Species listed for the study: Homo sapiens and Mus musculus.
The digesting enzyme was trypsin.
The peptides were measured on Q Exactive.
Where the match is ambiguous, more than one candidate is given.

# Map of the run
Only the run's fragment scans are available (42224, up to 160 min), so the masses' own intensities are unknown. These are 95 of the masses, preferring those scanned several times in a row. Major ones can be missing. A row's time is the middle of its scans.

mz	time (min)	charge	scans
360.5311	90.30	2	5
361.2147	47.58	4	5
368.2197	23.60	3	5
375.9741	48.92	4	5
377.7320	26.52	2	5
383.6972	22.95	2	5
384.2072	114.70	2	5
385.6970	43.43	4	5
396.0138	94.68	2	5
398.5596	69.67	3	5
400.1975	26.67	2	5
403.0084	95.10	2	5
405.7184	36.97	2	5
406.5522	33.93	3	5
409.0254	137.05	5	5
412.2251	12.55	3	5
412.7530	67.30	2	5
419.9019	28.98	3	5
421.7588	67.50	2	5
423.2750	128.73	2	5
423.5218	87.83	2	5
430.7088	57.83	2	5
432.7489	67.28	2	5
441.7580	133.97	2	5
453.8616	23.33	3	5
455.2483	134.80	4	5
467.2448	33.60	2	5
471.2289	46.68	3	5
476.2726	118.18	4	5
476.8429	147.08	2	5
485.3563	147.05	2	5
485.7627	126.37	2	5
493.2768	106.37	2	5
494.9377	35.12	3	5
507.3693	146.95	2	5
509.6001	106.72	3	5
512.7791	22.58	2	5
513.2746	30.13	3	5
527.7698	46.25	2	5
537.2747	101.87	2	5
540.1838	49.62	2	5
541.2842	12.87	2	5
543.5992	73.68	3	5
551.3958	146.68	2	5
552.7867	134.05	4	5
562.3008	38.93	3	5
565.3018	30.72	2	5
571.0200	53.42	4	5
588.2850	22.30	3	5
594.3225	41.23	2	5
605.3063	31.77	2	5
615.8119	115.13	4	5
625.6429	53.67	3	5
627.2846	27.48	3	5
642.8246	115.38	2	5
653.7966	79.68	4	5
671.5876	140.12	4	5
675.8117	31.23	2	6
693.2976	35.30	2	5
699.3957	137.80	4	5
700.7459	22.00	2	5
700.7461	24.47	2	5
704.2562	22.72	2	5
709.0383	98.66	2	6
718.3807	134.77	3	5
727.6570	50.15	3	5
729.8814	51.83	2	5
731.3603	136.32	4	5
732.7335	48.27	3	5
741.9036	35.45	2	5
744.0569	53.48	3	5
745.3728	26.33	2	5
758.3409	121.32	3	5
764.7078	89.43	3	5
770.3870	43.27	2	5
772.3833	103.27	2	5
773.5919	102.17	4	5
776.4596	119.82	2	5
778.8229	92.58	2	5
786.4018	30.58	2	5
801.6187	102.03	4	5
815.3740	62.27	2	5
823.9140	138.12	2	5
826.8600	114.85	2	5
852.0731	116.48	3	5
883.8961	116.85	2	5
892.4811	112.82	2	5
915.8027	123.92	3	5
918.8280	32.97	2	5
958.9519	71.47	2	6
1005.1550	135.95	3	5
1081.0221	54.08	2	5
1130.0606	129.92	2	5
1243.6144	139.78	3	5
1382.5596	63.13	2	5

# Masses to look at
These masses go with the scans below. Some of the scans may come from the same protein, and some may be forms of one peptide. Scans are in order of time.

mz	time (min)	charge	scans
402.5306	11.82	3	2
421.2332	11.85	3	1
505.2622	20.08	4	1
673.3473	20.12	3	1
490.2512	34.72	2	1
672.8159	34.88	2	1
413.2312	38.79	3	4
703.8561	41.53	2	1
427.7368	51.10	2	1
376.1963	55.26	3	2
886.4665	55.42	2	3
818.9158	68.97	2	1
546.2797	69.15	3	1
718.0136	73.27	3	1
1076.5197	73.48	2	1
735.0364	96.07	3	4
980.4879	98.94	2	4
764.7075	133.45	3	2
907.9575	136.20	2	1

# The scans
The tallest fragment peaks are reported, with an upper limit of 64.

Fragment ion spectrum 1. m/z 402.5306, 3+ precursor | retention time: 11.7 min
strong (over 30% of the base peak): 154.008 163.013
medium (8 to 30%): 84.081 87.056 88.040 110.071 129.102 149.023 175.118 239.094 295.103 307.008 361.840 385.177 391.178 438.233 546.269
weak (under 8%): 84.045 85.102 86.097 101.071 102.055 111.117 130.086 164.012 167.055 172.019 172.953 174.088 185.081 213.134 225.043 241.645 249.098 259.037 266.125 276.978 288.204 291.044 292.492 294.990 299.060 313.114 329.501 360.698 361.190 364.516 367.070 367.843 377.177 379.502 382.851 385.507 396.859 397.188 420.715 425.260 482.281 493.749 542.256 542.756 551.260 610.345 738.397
What it could be:
1. NSEHQQGHLR | 99%
Source protein: Meiosis regulator and mRNA stability factor 1 (MARF1, Q9Y4F3)
Peak identities: [(84.045, "immonium E-H2O"), (86.097, "immonium L/I"), (87.056, "a1"), (101.071, "immonium Q"), (102.055, "immonium E"), (110.071, "immonium H"), (174.088, "a2"), (175.118, "y1"), (213.134, "y3++"), (241.645, "y4++"), (288.204, "y2"), (292.492, "y7+++"), (313.114, "b3-H2O"), (361.190, "y6-NH3++"), (364.516, "y9+++"), (396.859, "parent-NH3+++"), (425.260, "y3"), (438.233, "y7++"), (482.281, "y4"), (493.749, "y8-H2O++"), (546.269, "y9++"), (610.345, "y5"), (738.397, "y6")]

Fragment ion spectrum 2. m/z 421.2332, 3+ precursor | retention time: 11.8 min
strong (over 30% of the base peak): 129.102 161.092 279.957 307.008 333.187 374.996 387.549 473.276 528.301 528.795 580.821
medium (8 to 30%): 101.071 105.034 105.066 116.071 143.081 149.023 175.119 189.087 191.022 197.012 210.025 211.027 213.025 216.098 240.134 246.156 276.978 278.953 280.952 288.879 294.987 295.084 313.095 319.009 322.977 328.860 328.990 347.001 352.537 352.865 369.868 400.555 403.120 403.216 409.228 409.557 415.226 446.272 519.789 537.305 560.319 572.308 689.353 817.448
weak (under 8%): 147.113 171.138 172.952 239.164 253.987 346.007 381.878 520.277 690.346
What it could be:
1. TSQKKENLSAR | 99%
Source protein: Meiosis regulator and mRNA stability factor 1 (MARF1, Q9Y4F3)
Peak identities: [(101.071, "immonium Q"), (161.092, "a2"), (175.119, "y1"), (189.087, "b2"), (246.156, "y2"), (333.187, "y3"), (387.549, "y10+++"), (409.228, "y7++"), (415.226, "parent-H2O+++"), (446.272, "y4"), (473.276, "y8++"), (528.301, "y9-H2O++"), (528.795, "y9-NH3++"), (537.305, "y9++"), (560.319, "y5"), (572.308, "y10-NH3++"), (580.821, "y10++"), (689.353, "y6"), (817.448, "y7")]

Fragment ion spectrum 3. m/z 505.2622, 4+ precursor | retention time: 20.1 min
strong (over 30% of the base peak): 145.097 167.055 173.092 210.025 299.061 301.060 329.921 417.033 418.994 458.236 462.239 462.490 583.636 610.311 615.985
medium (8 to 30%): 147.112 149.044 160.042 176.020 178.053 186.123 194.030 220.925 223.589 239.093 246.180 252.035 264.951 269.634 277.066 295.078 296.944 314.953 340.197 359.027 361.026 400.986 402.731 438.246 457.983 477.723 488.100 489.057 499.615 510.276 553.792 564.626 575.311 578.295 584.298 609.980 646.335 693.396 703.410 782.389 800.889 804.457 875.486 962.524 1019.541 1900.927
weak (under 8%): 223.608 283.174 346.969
What it could be:
1. ATPGKGSQANSGSATKNTNVK | 99%
Source protein: Meiosis regulator and mRNA stability factor 1 (MARF1, Q9Y4F3)
Peak identities: [(145.097, "a2"), (147.112, "y1"), (173.092, "b2"), (246.180, "y2"), (283.174, "internal PGK"), (340.197, "internal PGKG"), (402.731, "y7++"), (438.246, "y8++"), (458.236, "internal KNTN"), (462.239, "y19++++"), (462.490, "y19++++ isotope"), (510.276, "y10++"), (553.792, "y11++"), (564.626, "y17+++"), (575.311, "y5"), (583.636, "y18+++"), (615.985, "y19+++"), (646.335, "y13++"), (703.410, "y6"), (782.389, "y16++"), (804.457, "y7"), (875.486, "y8"), (962.524, "y9"), (1019.541, "y10")]

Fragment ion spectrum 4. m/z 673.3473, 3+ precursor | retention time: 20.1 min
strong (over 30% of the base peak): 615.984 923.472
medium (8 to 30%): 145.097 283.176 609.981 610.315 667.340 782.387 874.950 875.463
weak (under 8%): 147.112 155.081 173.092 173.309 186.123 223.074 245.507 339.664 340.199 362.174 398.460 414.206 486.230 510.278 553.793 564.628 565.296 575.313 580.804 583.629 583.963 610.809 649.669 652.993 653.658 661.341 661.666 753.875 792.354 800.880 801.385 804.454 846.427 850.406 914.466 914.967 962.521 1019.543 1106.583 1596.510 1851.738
The same neutral mass as scan 3, in a different charge state and at about the same time. The peaks in common include scan 3's y7, y9, y10, y10++, y11++, y16++, y18+++ and y19+++.
What it could be:
1. ATPGKGSQANSGSATKNTNVK | 99%
Source protein: Meiosis regulator and mRNA stability factor 1 (MARF1, Q9Y4F3)
Peak identities: [(145.097, "a2"), (147.112, "y1"), (155.081, "b2-H2O"), (173.092, "b2"), (186.123, "internal GK"), (283.176, "internal PGK"), (340.199, "internal PGKG"), (510.278, "y10++"), (553.793, "y11++"), (575.313, "y5"), (583.629, "y18+++"), (583.963, "y18+++ isotope"), (610.809, "y12++"), (615.984, "y19+++"), (649.669, "y20+++"), (667.340, "parent-H2O+++"), (753.875, "y15++"), (782.387, "y16++"), (804.454, "y7"), (846.427, "y17++"), (874.950, "y18++"), (914.466, "y19-H2O++"), (914.967, "y19-NH3++"), (923.472, "y19++"), (962.521, "y9"), (1019.543, "y10"), (1106.583, "y11")]

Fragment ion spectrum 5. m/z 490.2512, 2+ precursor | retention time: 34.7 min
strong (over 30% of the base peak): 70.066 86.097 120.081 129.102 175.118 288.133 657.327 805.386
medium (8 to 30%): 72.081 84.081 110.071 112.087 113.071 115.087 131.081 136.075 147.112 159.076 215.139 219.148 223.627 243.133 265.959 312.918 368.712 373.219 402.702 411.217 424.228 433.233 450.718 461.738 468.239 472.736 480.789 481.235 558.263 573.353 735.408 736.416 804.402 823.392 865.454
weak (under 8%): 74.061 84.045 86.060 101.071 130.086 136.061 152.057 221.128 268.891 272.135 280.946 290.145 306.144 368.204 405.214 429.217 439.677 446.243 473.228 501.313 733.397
What it could be:
1. GTFVERDR | 99%
Source protein: U1 small nuclear ribonucleoprotein A (SNRPA, P09012)
Peak identities: [(72.081, "immonium V"), (74.061, "immonium T"), (84.045, "immonium E-H2O"), (112.087, "immonium R-NH3"), (120.081, "immonium F"), (131.081, "a2"), (159.076, "b2"), (175.118, "y1"), (272.135, "y2-H2O"), (288.133, "b3-H2O"), (290.145, "y2"), (306.144, "b3"), (402.702, "y6-NH3++"), (405.214, "b4"), (411.217, "y6++"), (429.217, "y3-NH3"), (446.243, "y3"), (461.738, "y7++"), (558.263, "y4-NH3"), (657.327, "y5-NH3"), (804.402, "y6-NH3"), (805.386, "b7")]

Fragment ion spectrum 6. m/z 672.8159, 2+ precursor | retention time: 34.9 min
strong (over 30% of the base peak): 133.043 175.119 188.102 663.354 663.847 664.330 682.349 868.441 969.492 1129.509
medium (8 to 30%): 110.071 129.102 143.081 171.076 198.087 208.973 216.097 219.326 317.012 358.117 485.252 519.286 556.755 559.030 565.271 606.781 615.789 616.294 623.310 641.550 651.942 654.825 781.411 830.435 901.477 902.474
What it could be:
1. NTC[Carbamidomethyl]TSVYTKDR | 99%
Source protein: DNA-dependent protein kinase catalytic subunit (PRKDC, P78527)
Peak identities: [(133.043, "immonium C(cam)"), (175.119, "y1"), (188.102, "a2"), (198.087, "b2-H2O"), (216.097, "b2"), (358.117, "b3-H2O"), (485.252, "y8++"), (519.286, "y4"), (556.755, "y9-NH3++"), (565.271, "y9++"), (606.781, "y10-H2O++"), (615.789, "y10++"), (616.294, "y10++ isotope"), (664.330, "y5-H2O"), (682.349, "y5"), (781.411, "y6"), (868.441, "y7"), (969.492, "y8"), (1129.509, "y9")]

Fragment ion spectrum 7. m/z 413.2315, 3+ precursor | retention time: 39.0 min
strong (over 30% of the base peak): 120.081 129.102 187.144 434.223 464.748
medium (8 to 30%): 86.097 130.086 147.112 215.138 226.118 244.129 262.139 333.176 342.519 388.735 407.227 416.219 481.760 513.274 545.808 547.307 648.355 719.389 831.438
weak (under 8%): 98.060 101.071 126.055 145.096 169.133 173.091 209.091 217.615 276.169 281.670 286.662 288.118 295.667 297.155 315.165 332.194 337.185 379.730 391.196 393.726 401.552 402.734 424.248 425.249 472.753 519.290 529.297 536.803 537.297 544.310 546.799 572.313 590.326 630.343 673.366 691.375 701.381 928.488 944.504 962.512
What it could be:
1. FKDKATLTADK | 99%
Source protein: IgM heavy chain variable region (K7TRR2, Mus musculus)
Peak identities: [(86.097, "immonium L/I"), (120.081, "immonium F"), (129.102, "y1-H2O"), (130.086, "y1-NH3"), (145.096, "internal AT-CO"), (147.112, "y1"), (173.091, "internal AT"), (187.144, "internal TL-CO"), (215.138, "internal TL"), (217.615, "y4++"), (244.129, "y2-H2O"), (262.139, "y2"), (276.169, "b2"), (286.662, "b5-H2O++"), (288.118, "internal TAD"), (295.667, "b5++"), (315.165, "y3-H2O"), (333.176, "y3"), (337.185, "b6-H2O++"), (391.196, "b3"), (393.726, "b7-H2O++"), (402.734, "b7++"), (407.227, "parent-H2O+++"), (424.248, "y8++"), (434.223, "y4"), (472.753, "y9-H2O++"), (481.760, "y9++"), (519.290, "b4"), (529.297, "y5-H2O"), (536.803, "y10-H2O++"), (537.297, "y10-NH3++"), (545.808, "y10++"), (547.307, "y5"), (572.313, "b5-H2O"), (590.326, "b5"), (630.343, "y6-H2O"), (648.355, "y6"), (673.366, "b6-H2O"), (691.375, "b6"), (701.381, "y7-H2O"), (719.389, "y7"), (944.504, "y9-H2O"), (962.512, "y9")]

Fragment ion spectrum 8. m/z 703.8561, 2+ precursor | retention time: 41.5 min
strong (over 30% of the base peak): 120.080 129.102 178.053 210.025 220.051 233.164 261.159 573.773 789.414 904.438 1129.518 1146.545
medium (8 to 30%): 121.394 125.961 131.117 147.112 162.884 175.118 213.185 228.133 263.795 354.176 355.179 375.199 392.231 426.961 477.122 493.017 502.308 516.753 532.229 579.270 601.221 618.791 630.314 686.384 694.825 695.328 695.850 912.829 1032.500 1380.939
What it could be:
1. FINQDSAERAQK | 99%
Source protein: Meiosis regulator and mRNA stability factor 1 (MARF1, Q9Y4F3)
Peak identities: [(120.080, "immonium F"), (129.102, "y1-H2O"), (147.112, "y1"), (228.133, "internal IN"), (233.164, "a2"), (261.159, "b2"), (375.199, "b3"), (502.308, "y4"), (516.753, "y9++"), (573.773, "y10++"), (630.314, "y11++"), (695.328, "parent-NH3++"), (789.414, "y7"), (904.438, "y8"), (1032.500, "y9"), (1129.518, "y10-NH3"), (1146.545, "y10")]

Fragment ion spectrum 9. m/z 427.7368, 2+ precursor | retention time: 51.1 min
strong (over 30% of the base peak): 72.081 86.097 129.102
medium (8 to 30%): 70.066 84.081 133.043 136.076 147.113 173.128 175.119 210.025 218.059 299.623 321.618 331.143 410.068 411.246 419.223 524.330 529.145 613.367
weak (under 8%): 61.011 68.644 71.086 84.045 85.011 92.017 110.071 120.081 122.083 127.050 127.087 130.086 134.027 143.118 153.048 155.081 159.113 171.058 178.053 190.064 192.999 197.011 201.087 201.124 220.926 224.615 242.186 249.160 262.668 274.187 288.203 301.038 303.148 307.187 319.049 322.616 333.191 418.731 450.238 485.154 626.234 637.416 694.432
What it could be:
1. C[Carbamidomethyl]GIIHVR | 99%
Source protein: Serrate RNA effector molecule homolog (SRRT, Q9BXP5)
Peak identities: [(72.081, "immonium V"), (86.097, "immonium L/I"), (110.071, "immonium H"), (133.043, "a1"), (175.119, "y1"), (190.064, "a2"), (218.059, "b2"), (262.668, "y4++"), (274.187, "y2"), (303.148, "a3"), (331.143, "b3"), (411.246, "y3"), (418.731, "parent-H2O++"), (419.223, "parent-NH3++"), (524.330, "y4"), (637.416, "y5"), (694.432, "y6")]

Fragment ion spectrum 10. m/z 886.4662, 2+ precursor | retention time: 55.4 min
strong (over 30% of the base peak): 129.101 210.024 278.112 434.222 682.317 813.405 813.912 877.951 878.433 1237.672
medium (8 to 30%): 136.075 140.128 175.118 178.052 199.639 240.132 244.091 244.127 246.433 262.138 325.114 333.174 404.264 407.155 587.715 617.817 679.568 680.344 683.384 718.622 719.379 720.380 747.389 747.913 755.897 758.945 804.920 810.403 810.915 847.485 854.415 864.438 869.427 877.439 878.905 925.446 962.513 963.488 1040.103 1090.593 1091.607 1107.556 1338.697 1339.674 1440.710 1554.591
Relative to scan 7, this peptide measures about 534.25 Da heavier. Recurring here: scan 7's y2, y3, y4, y7 and y9. Moved by the same mass: scan 7's b2 to 810.403 (b6 here), b3 to 925.446 (b7 here).
What it could be:
1. YNEKFKDKATLTADK | 99%
Source protein: IgM heavy chain variable region (K7TRR2, Mus musculus)
Peak identities: [(129.101, "y1-H2O"), (136.075, "immonium Y"), (244.091, "internal NE"), (244.127, "y2-H2O"), (262.138, "y2"), (278.112, "b2"), (333.174, "y3"), (404.264, "internal KFK"), (407.155, "b3"), (434.222, "y4"), (682.317, "b5"), (683.384, "y12++"), (719.379, "y7"), (720.380, "b12++"), (747.389, "b13-NH3++"), (747.913, "y13++"), (755.897, "b13++"), (804.920, "y14++"), (810.403, "b6"), (813.405, "b14++"), (813.912, "b14++ isotope"), (847.485, "y8"), (877.439, "parent-H2O++"), (877.951, "parent-NH3++"), (925.446, "b7"), (962.513, "y9"), (1090.593, "y10"), (1107.556, "b9-NH3"), (1237.672, "y11"), (1338.697, "b11")]

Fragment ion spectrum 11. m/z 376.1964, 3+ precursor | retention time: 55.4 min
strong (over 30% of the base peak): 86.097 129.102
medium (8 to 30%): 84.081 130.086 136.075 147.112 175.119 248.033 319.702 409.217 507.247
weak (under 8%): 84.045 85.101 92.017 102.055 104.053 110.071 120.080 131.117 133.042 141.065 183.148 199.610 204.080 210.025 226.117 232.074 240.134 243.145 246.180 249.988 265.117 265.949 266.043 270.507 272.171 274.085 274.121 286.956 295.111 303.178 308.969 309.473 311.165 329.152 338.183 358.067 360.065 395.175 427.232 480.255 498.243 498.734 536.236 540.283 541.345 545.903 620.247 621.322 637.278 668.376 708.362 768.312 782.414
What it could be:
1. IC[Carbamidomethyl]ANKYMVK | 99%
Source protein: Large ribosomal subunit protein uL16 (RPL10, P27635) (or a close relative)
Peak identities: [(84.081, "immonium K-NH3"), (86.097, "immonium L/I"), (104.053, "immonium M"), (129.102, "y1-H2O"), (130.086, "y1-NH3"), (133.042, "immonium C(cam)"), (136.075, "immonium Y"), (147.112, "y1"), (204.080, "internal C[Carbamidomethyl]A-CO"), (232.074, "internal C[Carbamidomethyl]A"), (243.145, "internal NK"), (246.180, "y2"), (274.121, "b2"), (295.111, "internal YM"), (427.232, "y7++"), (498.734, "y8-NH3++"), (507.247, "y8++"), (540.283, "y4"), (668.376, "y5"), (782.414, "y6")]

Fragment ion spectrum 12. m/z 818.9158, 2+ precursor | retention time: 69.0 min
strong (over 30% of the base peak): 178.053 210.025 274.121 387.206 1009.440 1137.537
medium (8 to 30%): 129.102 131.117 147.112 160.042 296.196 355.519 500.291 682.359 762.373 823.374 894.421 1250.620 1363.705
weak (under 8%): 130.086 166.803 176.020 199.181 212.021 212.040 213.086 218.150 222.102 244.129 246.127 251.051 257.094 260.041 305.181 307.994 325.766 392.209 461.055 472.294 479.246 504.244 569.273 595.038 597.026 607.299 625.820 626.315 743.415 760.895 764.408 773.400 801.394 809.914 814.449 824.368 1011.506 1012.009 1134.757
What it could be:
1. LC[Carbamidomethyl]LIKDASEQSSSAK | 99%
Source protein: Meiosis regulator and mRNA stability factor 1 (MARF1, Q9Y4F3)
Peak identities: [(129.102, "y1-H2O"), (130.086, "y1-NH3"), (147.112, "y1"), (218.150, "y2"), (244.129, "internal KD"), (246.127, "a2"), (274.121, "b2"), (305.181, "y3"), (387.206, "b3"), (392.209, "y4"), (472.294, "a4"), (479.246, "y5"), (500.291, "b4"), (569.273, "y11++"), (607.299, "y6"), (625.820, "y12++"), (682.359, "y13++"), (743.415, "b6"), (762.373, "y14++"), (809.914, "parent-H2O++"), (814.449, "b7"), (823.374, "y8"), (894.421, "y9"), (1009.440, "y10"), (1137.537, "y11"), (1250.620, "y12"), (1363.705, "y13")]

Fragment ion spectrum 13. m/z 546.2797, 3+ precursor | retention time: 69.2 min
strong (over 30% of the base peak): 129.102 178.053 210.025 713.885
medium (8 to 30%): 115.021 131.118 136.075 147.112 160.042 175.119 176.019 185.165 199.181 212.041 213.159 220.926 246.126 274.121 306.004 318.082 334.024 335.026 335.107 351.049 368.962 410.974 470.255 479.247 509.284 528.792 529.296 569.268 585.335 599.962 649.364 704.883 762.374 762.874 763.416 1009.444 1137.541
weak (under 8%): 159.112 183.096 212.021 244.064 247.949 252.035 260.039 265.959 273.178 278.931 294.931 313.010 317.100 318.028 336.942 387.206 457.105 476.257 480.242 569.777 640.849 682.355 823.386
The same neutral mass as scan 12, in a different charge state and at about the same time. Recurring here: that scan's y1, y5, y8, y10, y11, y11++, y13++ and y14++.
What it could be:
1. LC[Carbamidomethyl]LIKDASEQSSSAK | 90%
Source protein: Meiosis regulator and mRNA stability factor 1 (MARF1, Q9Y4F3)
Peak identities: [(129.102, "y1-H2O"), (147.112, "y1"), (246.126, "a2"), (274.121, "b2"), (387.206, "b3"), (479.247, "y5"), (569.268, "y11++"), (682.355, "y13++"), (762.374, "y14++"), (762.874, "y14++ isotope"), (823.386, "y8"), (1009.444, "y10"), (1137.541, "y11")]

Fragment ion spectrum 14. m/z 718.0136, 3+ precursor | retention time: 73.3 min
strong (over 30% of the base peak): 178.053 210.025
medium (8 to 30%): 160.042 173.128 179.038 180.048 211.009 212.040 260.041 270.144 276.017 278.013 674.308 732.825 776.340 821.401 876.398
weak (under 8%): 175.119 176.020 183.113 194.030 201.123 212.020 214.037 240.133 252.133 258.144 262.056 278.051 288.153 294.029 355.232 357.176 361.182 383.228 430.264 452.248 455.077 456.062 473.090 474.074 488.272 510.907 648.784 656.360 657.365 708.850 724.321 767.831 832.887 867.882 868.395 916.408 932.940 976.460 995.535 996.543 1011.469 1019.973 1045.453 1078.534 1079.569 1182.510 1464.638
What it could be:
1. LSSLSLSPANHENQPSEGER | 99%
Source protein: Meiosis regulator and mRNA stability factor 1 (MARF1, Q9Y4F3)
Peak identities: [(173.128, "a2"), (175.119, "y1"), (183.113, "b2-H2O"), (201.123, "b2"), (270.144, "b3-H2O"), (288.153, "b3"), (361.182, "y3"), (383.228, "b4-H2O"), (488.272, "b5"), (648.784, "y11++"), (674.308, "y6"), (732.825, "y13++"), (767.831, "y14-NH3++"), (776.340, "y14++"), (832.887, "y15++"), (867.882, "y16-NH3++"), (876.398, "y16++"), (916.408, "y8"), (932.940, "y17++"), (976.460, "y18++"), (1019.973, "y19++"), (1045.453, "y9"), (1182.510, "y10"), (1464.638, "y13")]

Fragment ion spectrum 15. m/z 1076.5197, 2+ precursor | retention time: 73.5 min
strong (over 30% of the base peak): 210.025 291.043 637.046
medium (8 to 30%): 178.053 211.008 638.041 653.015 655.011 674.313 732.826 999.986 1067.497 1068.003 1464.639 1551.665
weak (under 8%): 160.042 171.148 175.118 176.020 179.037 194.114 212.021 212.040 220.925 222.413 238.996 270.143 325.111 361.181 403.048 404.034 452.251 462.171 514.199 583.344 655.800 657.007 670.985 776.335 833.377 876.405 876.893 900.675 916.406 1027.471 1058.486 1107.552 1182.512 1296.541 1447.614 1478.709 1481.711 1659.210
Same neutral mass as scan 14, in a different charge state and at about the same time. Shared peaks include that scan's y3, y6, y8, y10, y13, y13++, y14++ and y16++.
What it could be:
1. LSSLSLSPANHENQPSEGER | 90%
Source protein: Meiosis regulator and mRNA stability factor 1 (MARF1, Q9Y4F3)
Peak identities: [(175.118, "y1"), (270.143, "b3-H2O"), (361.181, "y3"), (583.344, "b6-H2O"), (674.313, "y6"), (732.826, "y13++"), (776.335, "y14++"), (876.405, "y16++"), (916.406, "y8"), (1067.497, "parent-H2O++"), (1068.003, "parent-NH3++"), (1107.552, "b11"), (1182.512, "y10"), (1296.541, "y11"), (1447.614, "y13-NH3"), (1464.639, "y13"), (1478.709, "b14"), (1551.665, "y14")]

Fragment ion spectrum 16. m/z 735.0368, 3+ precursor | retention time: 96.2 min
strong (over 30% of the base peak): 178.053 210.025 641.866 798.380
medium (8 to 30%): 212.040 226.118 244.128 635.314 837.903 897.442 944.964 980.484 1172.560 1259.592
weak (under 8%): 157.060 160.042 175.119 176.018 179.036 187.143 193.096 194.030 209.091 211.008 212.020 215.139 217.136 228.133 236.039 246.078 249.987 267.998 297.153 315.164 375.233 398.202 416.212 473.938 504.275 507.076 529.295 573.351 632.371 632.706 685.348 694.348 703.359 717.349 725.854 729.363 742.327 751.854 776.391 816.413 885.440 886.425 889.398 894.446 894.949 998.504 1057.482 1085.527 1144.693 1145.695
What it could be:
1. DKATLTADKSSSTVYMELSR | 99%
Source protein: IgM heavy chain variable region (K7TRR2, Mus musculus)
Peak identities: [(175.119, "y1"), (226.118, "b2-H2O"), (244.128, "b2"), (297.153, "b3-H2O"), (315.164, "b3"), (375.233, "y3"), (398.202, "b4-H2O"), (416.212, "b4"), (504.275, "y4"), (529.295, "b5"), (635.314, "y5"), (685.348, "y12-H2O++"), (694.348, "y12++"), (703.359, "b14++"), (729.363, "parent-NH3+++"), (751.854, "y13++"), (798.380, "y6"), (816.413, "b8"), (837.903, "y15++"), (885.440, "y16-H2O++"), (894.446, "y16++"), (894.949, "y16++ isotope"), (897.442, "y7"), (944.964, "y17++"), (980.484, "y18++"), (998.504, "y8"), (1085.527, "y9"), (1172.560, "y10"), (1259.592, "y11")]

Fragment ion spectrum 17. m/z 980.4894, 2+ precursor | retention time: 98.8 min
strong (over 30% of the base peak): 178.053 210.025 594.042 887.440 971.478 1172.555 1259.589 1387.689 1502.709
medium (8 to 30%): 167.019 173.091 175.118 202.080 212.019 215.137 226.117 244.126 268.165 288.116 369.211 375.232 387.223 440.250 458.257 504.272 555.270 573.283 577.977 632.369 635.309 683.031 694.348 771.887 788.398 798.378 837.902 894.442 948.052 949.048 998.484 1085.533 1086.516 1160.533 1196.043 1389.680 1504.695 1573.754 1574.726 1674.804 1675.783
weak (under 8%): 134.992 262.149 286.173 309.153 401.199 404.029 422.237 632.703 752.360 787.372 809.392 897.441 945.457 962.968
Compared with scan 16, this peptide measures about 243.12 Da lighter. The peaks in common include scan 16's y7, y8, y9, y10, y11, y12++, y15++ and y16++. Shifted by that mass: that scan's b4 to 173.091 (b2 here), b5 to 286.173 (b3 here), b8 to 573.283 (b6 here).
What it could be:
1. ATLTADKSSSTVYMELSR | 99%
Source protein: IgM heavy chain variable region (K7TRR2, Mus musculus)
Peak identities: [(173.091, "b2"), (175.118, "y1"), (215.137, "internal TL"), (244.126, "internal DK"), (262.149, "y2"), (268.165, "b3-H2O"), (286.173, "b3"), (288.116, "internal TAD"), (369.211, "b4-H2O"), (375.232, "y3"), (387.223, "b4"), (401.199, "internal LTAD"), (440.250, "b5-H2O"), (458.257, "b5"), (504.272, "y4"), (555.270, "b6-H2O"), (573.283, "b6"), (635.309, "y5"), (694.348, "y12++"), (787.372, "y14++"), (798.378, "y6"), (837.902, "y15++"), (894.442, "y16++"), (897.441, "y7"), (945.457, "b10-NH3"), (971.478, "parent-H2O++"), (998.484, "y8"), (1085.533, "y9"), (1172.555, "y10"), (1259.589, "y11"), (1387.689, "y12"), (1502.709, "y13"), (1573.754, "y14"), (1674.804, "y15")]

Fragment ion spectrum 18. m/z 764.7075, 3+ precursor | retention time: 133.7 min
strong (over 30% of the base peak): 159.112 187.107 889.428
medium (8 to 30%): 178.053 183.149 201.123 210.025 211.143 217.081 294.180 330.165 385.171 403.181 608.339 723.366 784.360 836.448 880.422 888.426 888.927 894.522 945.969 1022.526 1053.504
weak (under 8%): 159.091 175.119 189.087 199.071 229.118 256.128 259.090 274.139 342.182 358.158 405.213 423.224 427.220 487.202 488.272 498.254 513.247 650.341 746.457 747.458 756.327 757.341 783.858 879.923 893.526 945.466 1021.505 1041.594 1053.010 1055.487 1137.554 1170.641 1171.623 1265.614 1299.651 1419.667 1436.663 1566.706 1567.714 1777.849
What it could be:
1. QGSELPLQFLGSSEPC[Carbamidomethyl]SDLAR with an M+1 precursor | 30%
2. IPTM[Oxidation]GC[Carbamidomethyl]LDLPGEDMRKTWR | 10%
3. other | 60%
Source protein: tRNA-splicing endonuclease subunit Sen54 (Tsen54, Q8C2A2, Mus musculus), if the peptide is right
Peak identities (first sequence): [(175.119, "y1"), (783.858, "y14++"), (784.360, "y14++ isotope"), (879.923, "y16-H2O++"), (880.422, "y16-H2O++ isotope"), (888.927, "y16++"), (889.428, "y16++ isotope"), (945.466, "y17++"), (945.969, "y17++ isotope"), (1053.504, "y19++"), (1566.706, "y14"), (1567.714, "y14 isotope")]

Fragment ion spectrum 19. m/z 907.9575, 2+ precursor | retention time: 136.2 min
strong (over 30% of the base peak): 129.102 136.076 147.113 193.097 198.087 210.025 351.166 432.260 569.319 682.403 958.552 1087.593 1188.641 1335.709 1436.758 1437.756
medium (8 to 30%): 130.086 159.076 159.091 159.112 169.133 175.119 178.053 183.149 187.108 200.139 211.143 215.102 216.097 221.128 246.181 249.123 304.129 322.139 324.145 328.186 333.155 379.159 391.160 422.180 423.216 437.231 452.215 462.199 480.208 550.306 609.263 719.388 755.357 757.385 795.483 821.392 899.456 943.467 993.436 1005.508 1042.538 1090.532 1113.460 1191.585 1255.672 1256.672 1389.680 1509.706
What it could be:
1. ASGYTFTEYIIHWVK | 99%
Source protein: IgM heavy chain variable region (K7TRR2, Mus musculus)
Peak identities: [(129.102, "y1-H2O"), (130.086, "y1-NH3"), (136.076, "immonium Y"), (147.113, "y1"), (159.076, "b2"), (159.091, "immonium W"), (198.087, "b3-H2O"), (216.097, "b3"), (221.128, "internal TF-CO"), (246.181, "y2"), (249.123, "internal TF"), (304.129, "internal GYT-H2O"), (322.139, "internal GYT"), (324.145, "internal HW"), (351.166, "a4"), (379.159, "b4"), (423.216, "internal HWV"), (432.260, "y3"), (437.231, "internal IHW"), (452.215, "a5"), (462.199, "b5-H2O"), (480.208, "b5"), (569.319, "y4"), (609.263, "b6-H2O"), (682.403, "y5"), (795.483, "y6"), (958.552, "y7"), (1087.593, "y8"), (1188.641, "y9"), (1335.709, "y10"), (1436.758, "y11"), (1437.756, "y11 isotope")]

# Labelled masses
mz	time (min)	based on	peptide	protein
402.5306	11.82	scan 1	NSEHQQGHLR	MARF1
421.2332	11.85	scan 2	TSQKKENLSAR	MARF1
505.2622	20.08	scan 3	ATPGKGSQANSGSATKNTNVK	MARF1
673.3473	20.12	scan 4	ATPGKGSQANSGSATKNTNVK	MARF1
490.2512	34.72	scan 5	GTFVERDR	SNRPA
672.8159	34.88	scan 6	NTC[Carbamidomethyl]TSVYTKDR	PRKDC
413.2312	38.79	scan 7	FKDKATLTADK	IgM heavy chain variable region (K7TRR2)
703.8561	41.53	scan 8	FINQDSAERAQK	MARF1
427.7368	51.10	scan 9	C[Carbamidomethyl]GIIHVR	SRRT
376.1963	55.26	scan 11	IC[Carbamidomethyl]ANKYMVK	RPL10 (or a close relative)
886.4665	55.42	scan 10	YNEKFKDKATLTADK	IgM heavy chain variable region (K7TRR2)
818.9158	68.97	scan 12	LC[Carbamidomethyl]LIKDASEQSSSAK	MARF1
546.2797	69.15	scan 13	LC[Carbamidomethyl]LIKDASEQSSSAK	MARF1
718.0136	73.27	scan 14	LSSLSLSPANHENQPSEGER	MARF1
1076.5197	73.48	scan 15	LSSLSLSPANHENQPSEGER	MARF1
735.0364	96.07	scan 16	DKATLTADKSSSTVYMELSR	IgM heavy chain variable region (K7TRR2)
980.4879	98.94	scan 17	ATLTADKSSSTVYMELSR	IgM heavy chain variable region (K7TRR2)
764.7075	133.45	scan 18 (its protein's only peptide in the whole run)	QGSELPLQFLGSSEPC[Carbamidomethyl]SDLAR with an M+1 precursor (only a guess)	Tsen54, if the peptide is right (rests on one peptide)
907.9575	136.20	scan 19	ASGYTFTEYIIHWVK	IgM heavy chain variable region (K7TRR2)

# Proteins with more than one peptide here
- Scans 1, 2, 3, 4, 8, 12, 13, 14 and 15: 6 peptides of Meiosis regulator and mRNA stability factor 1 (MARF1, Q9Y4F3). These scans cover residues 555-566, 613-648, 664-673, 701-711 and 1565-1584 of its 1742 residues.
- Scans 7, 10, 16, 17 and 19: 5 peptides of IgM heavy chain variable region (K7TRR2, Mus musculus). These scans cover residues 10-24 and 46-71 of its 105 residues.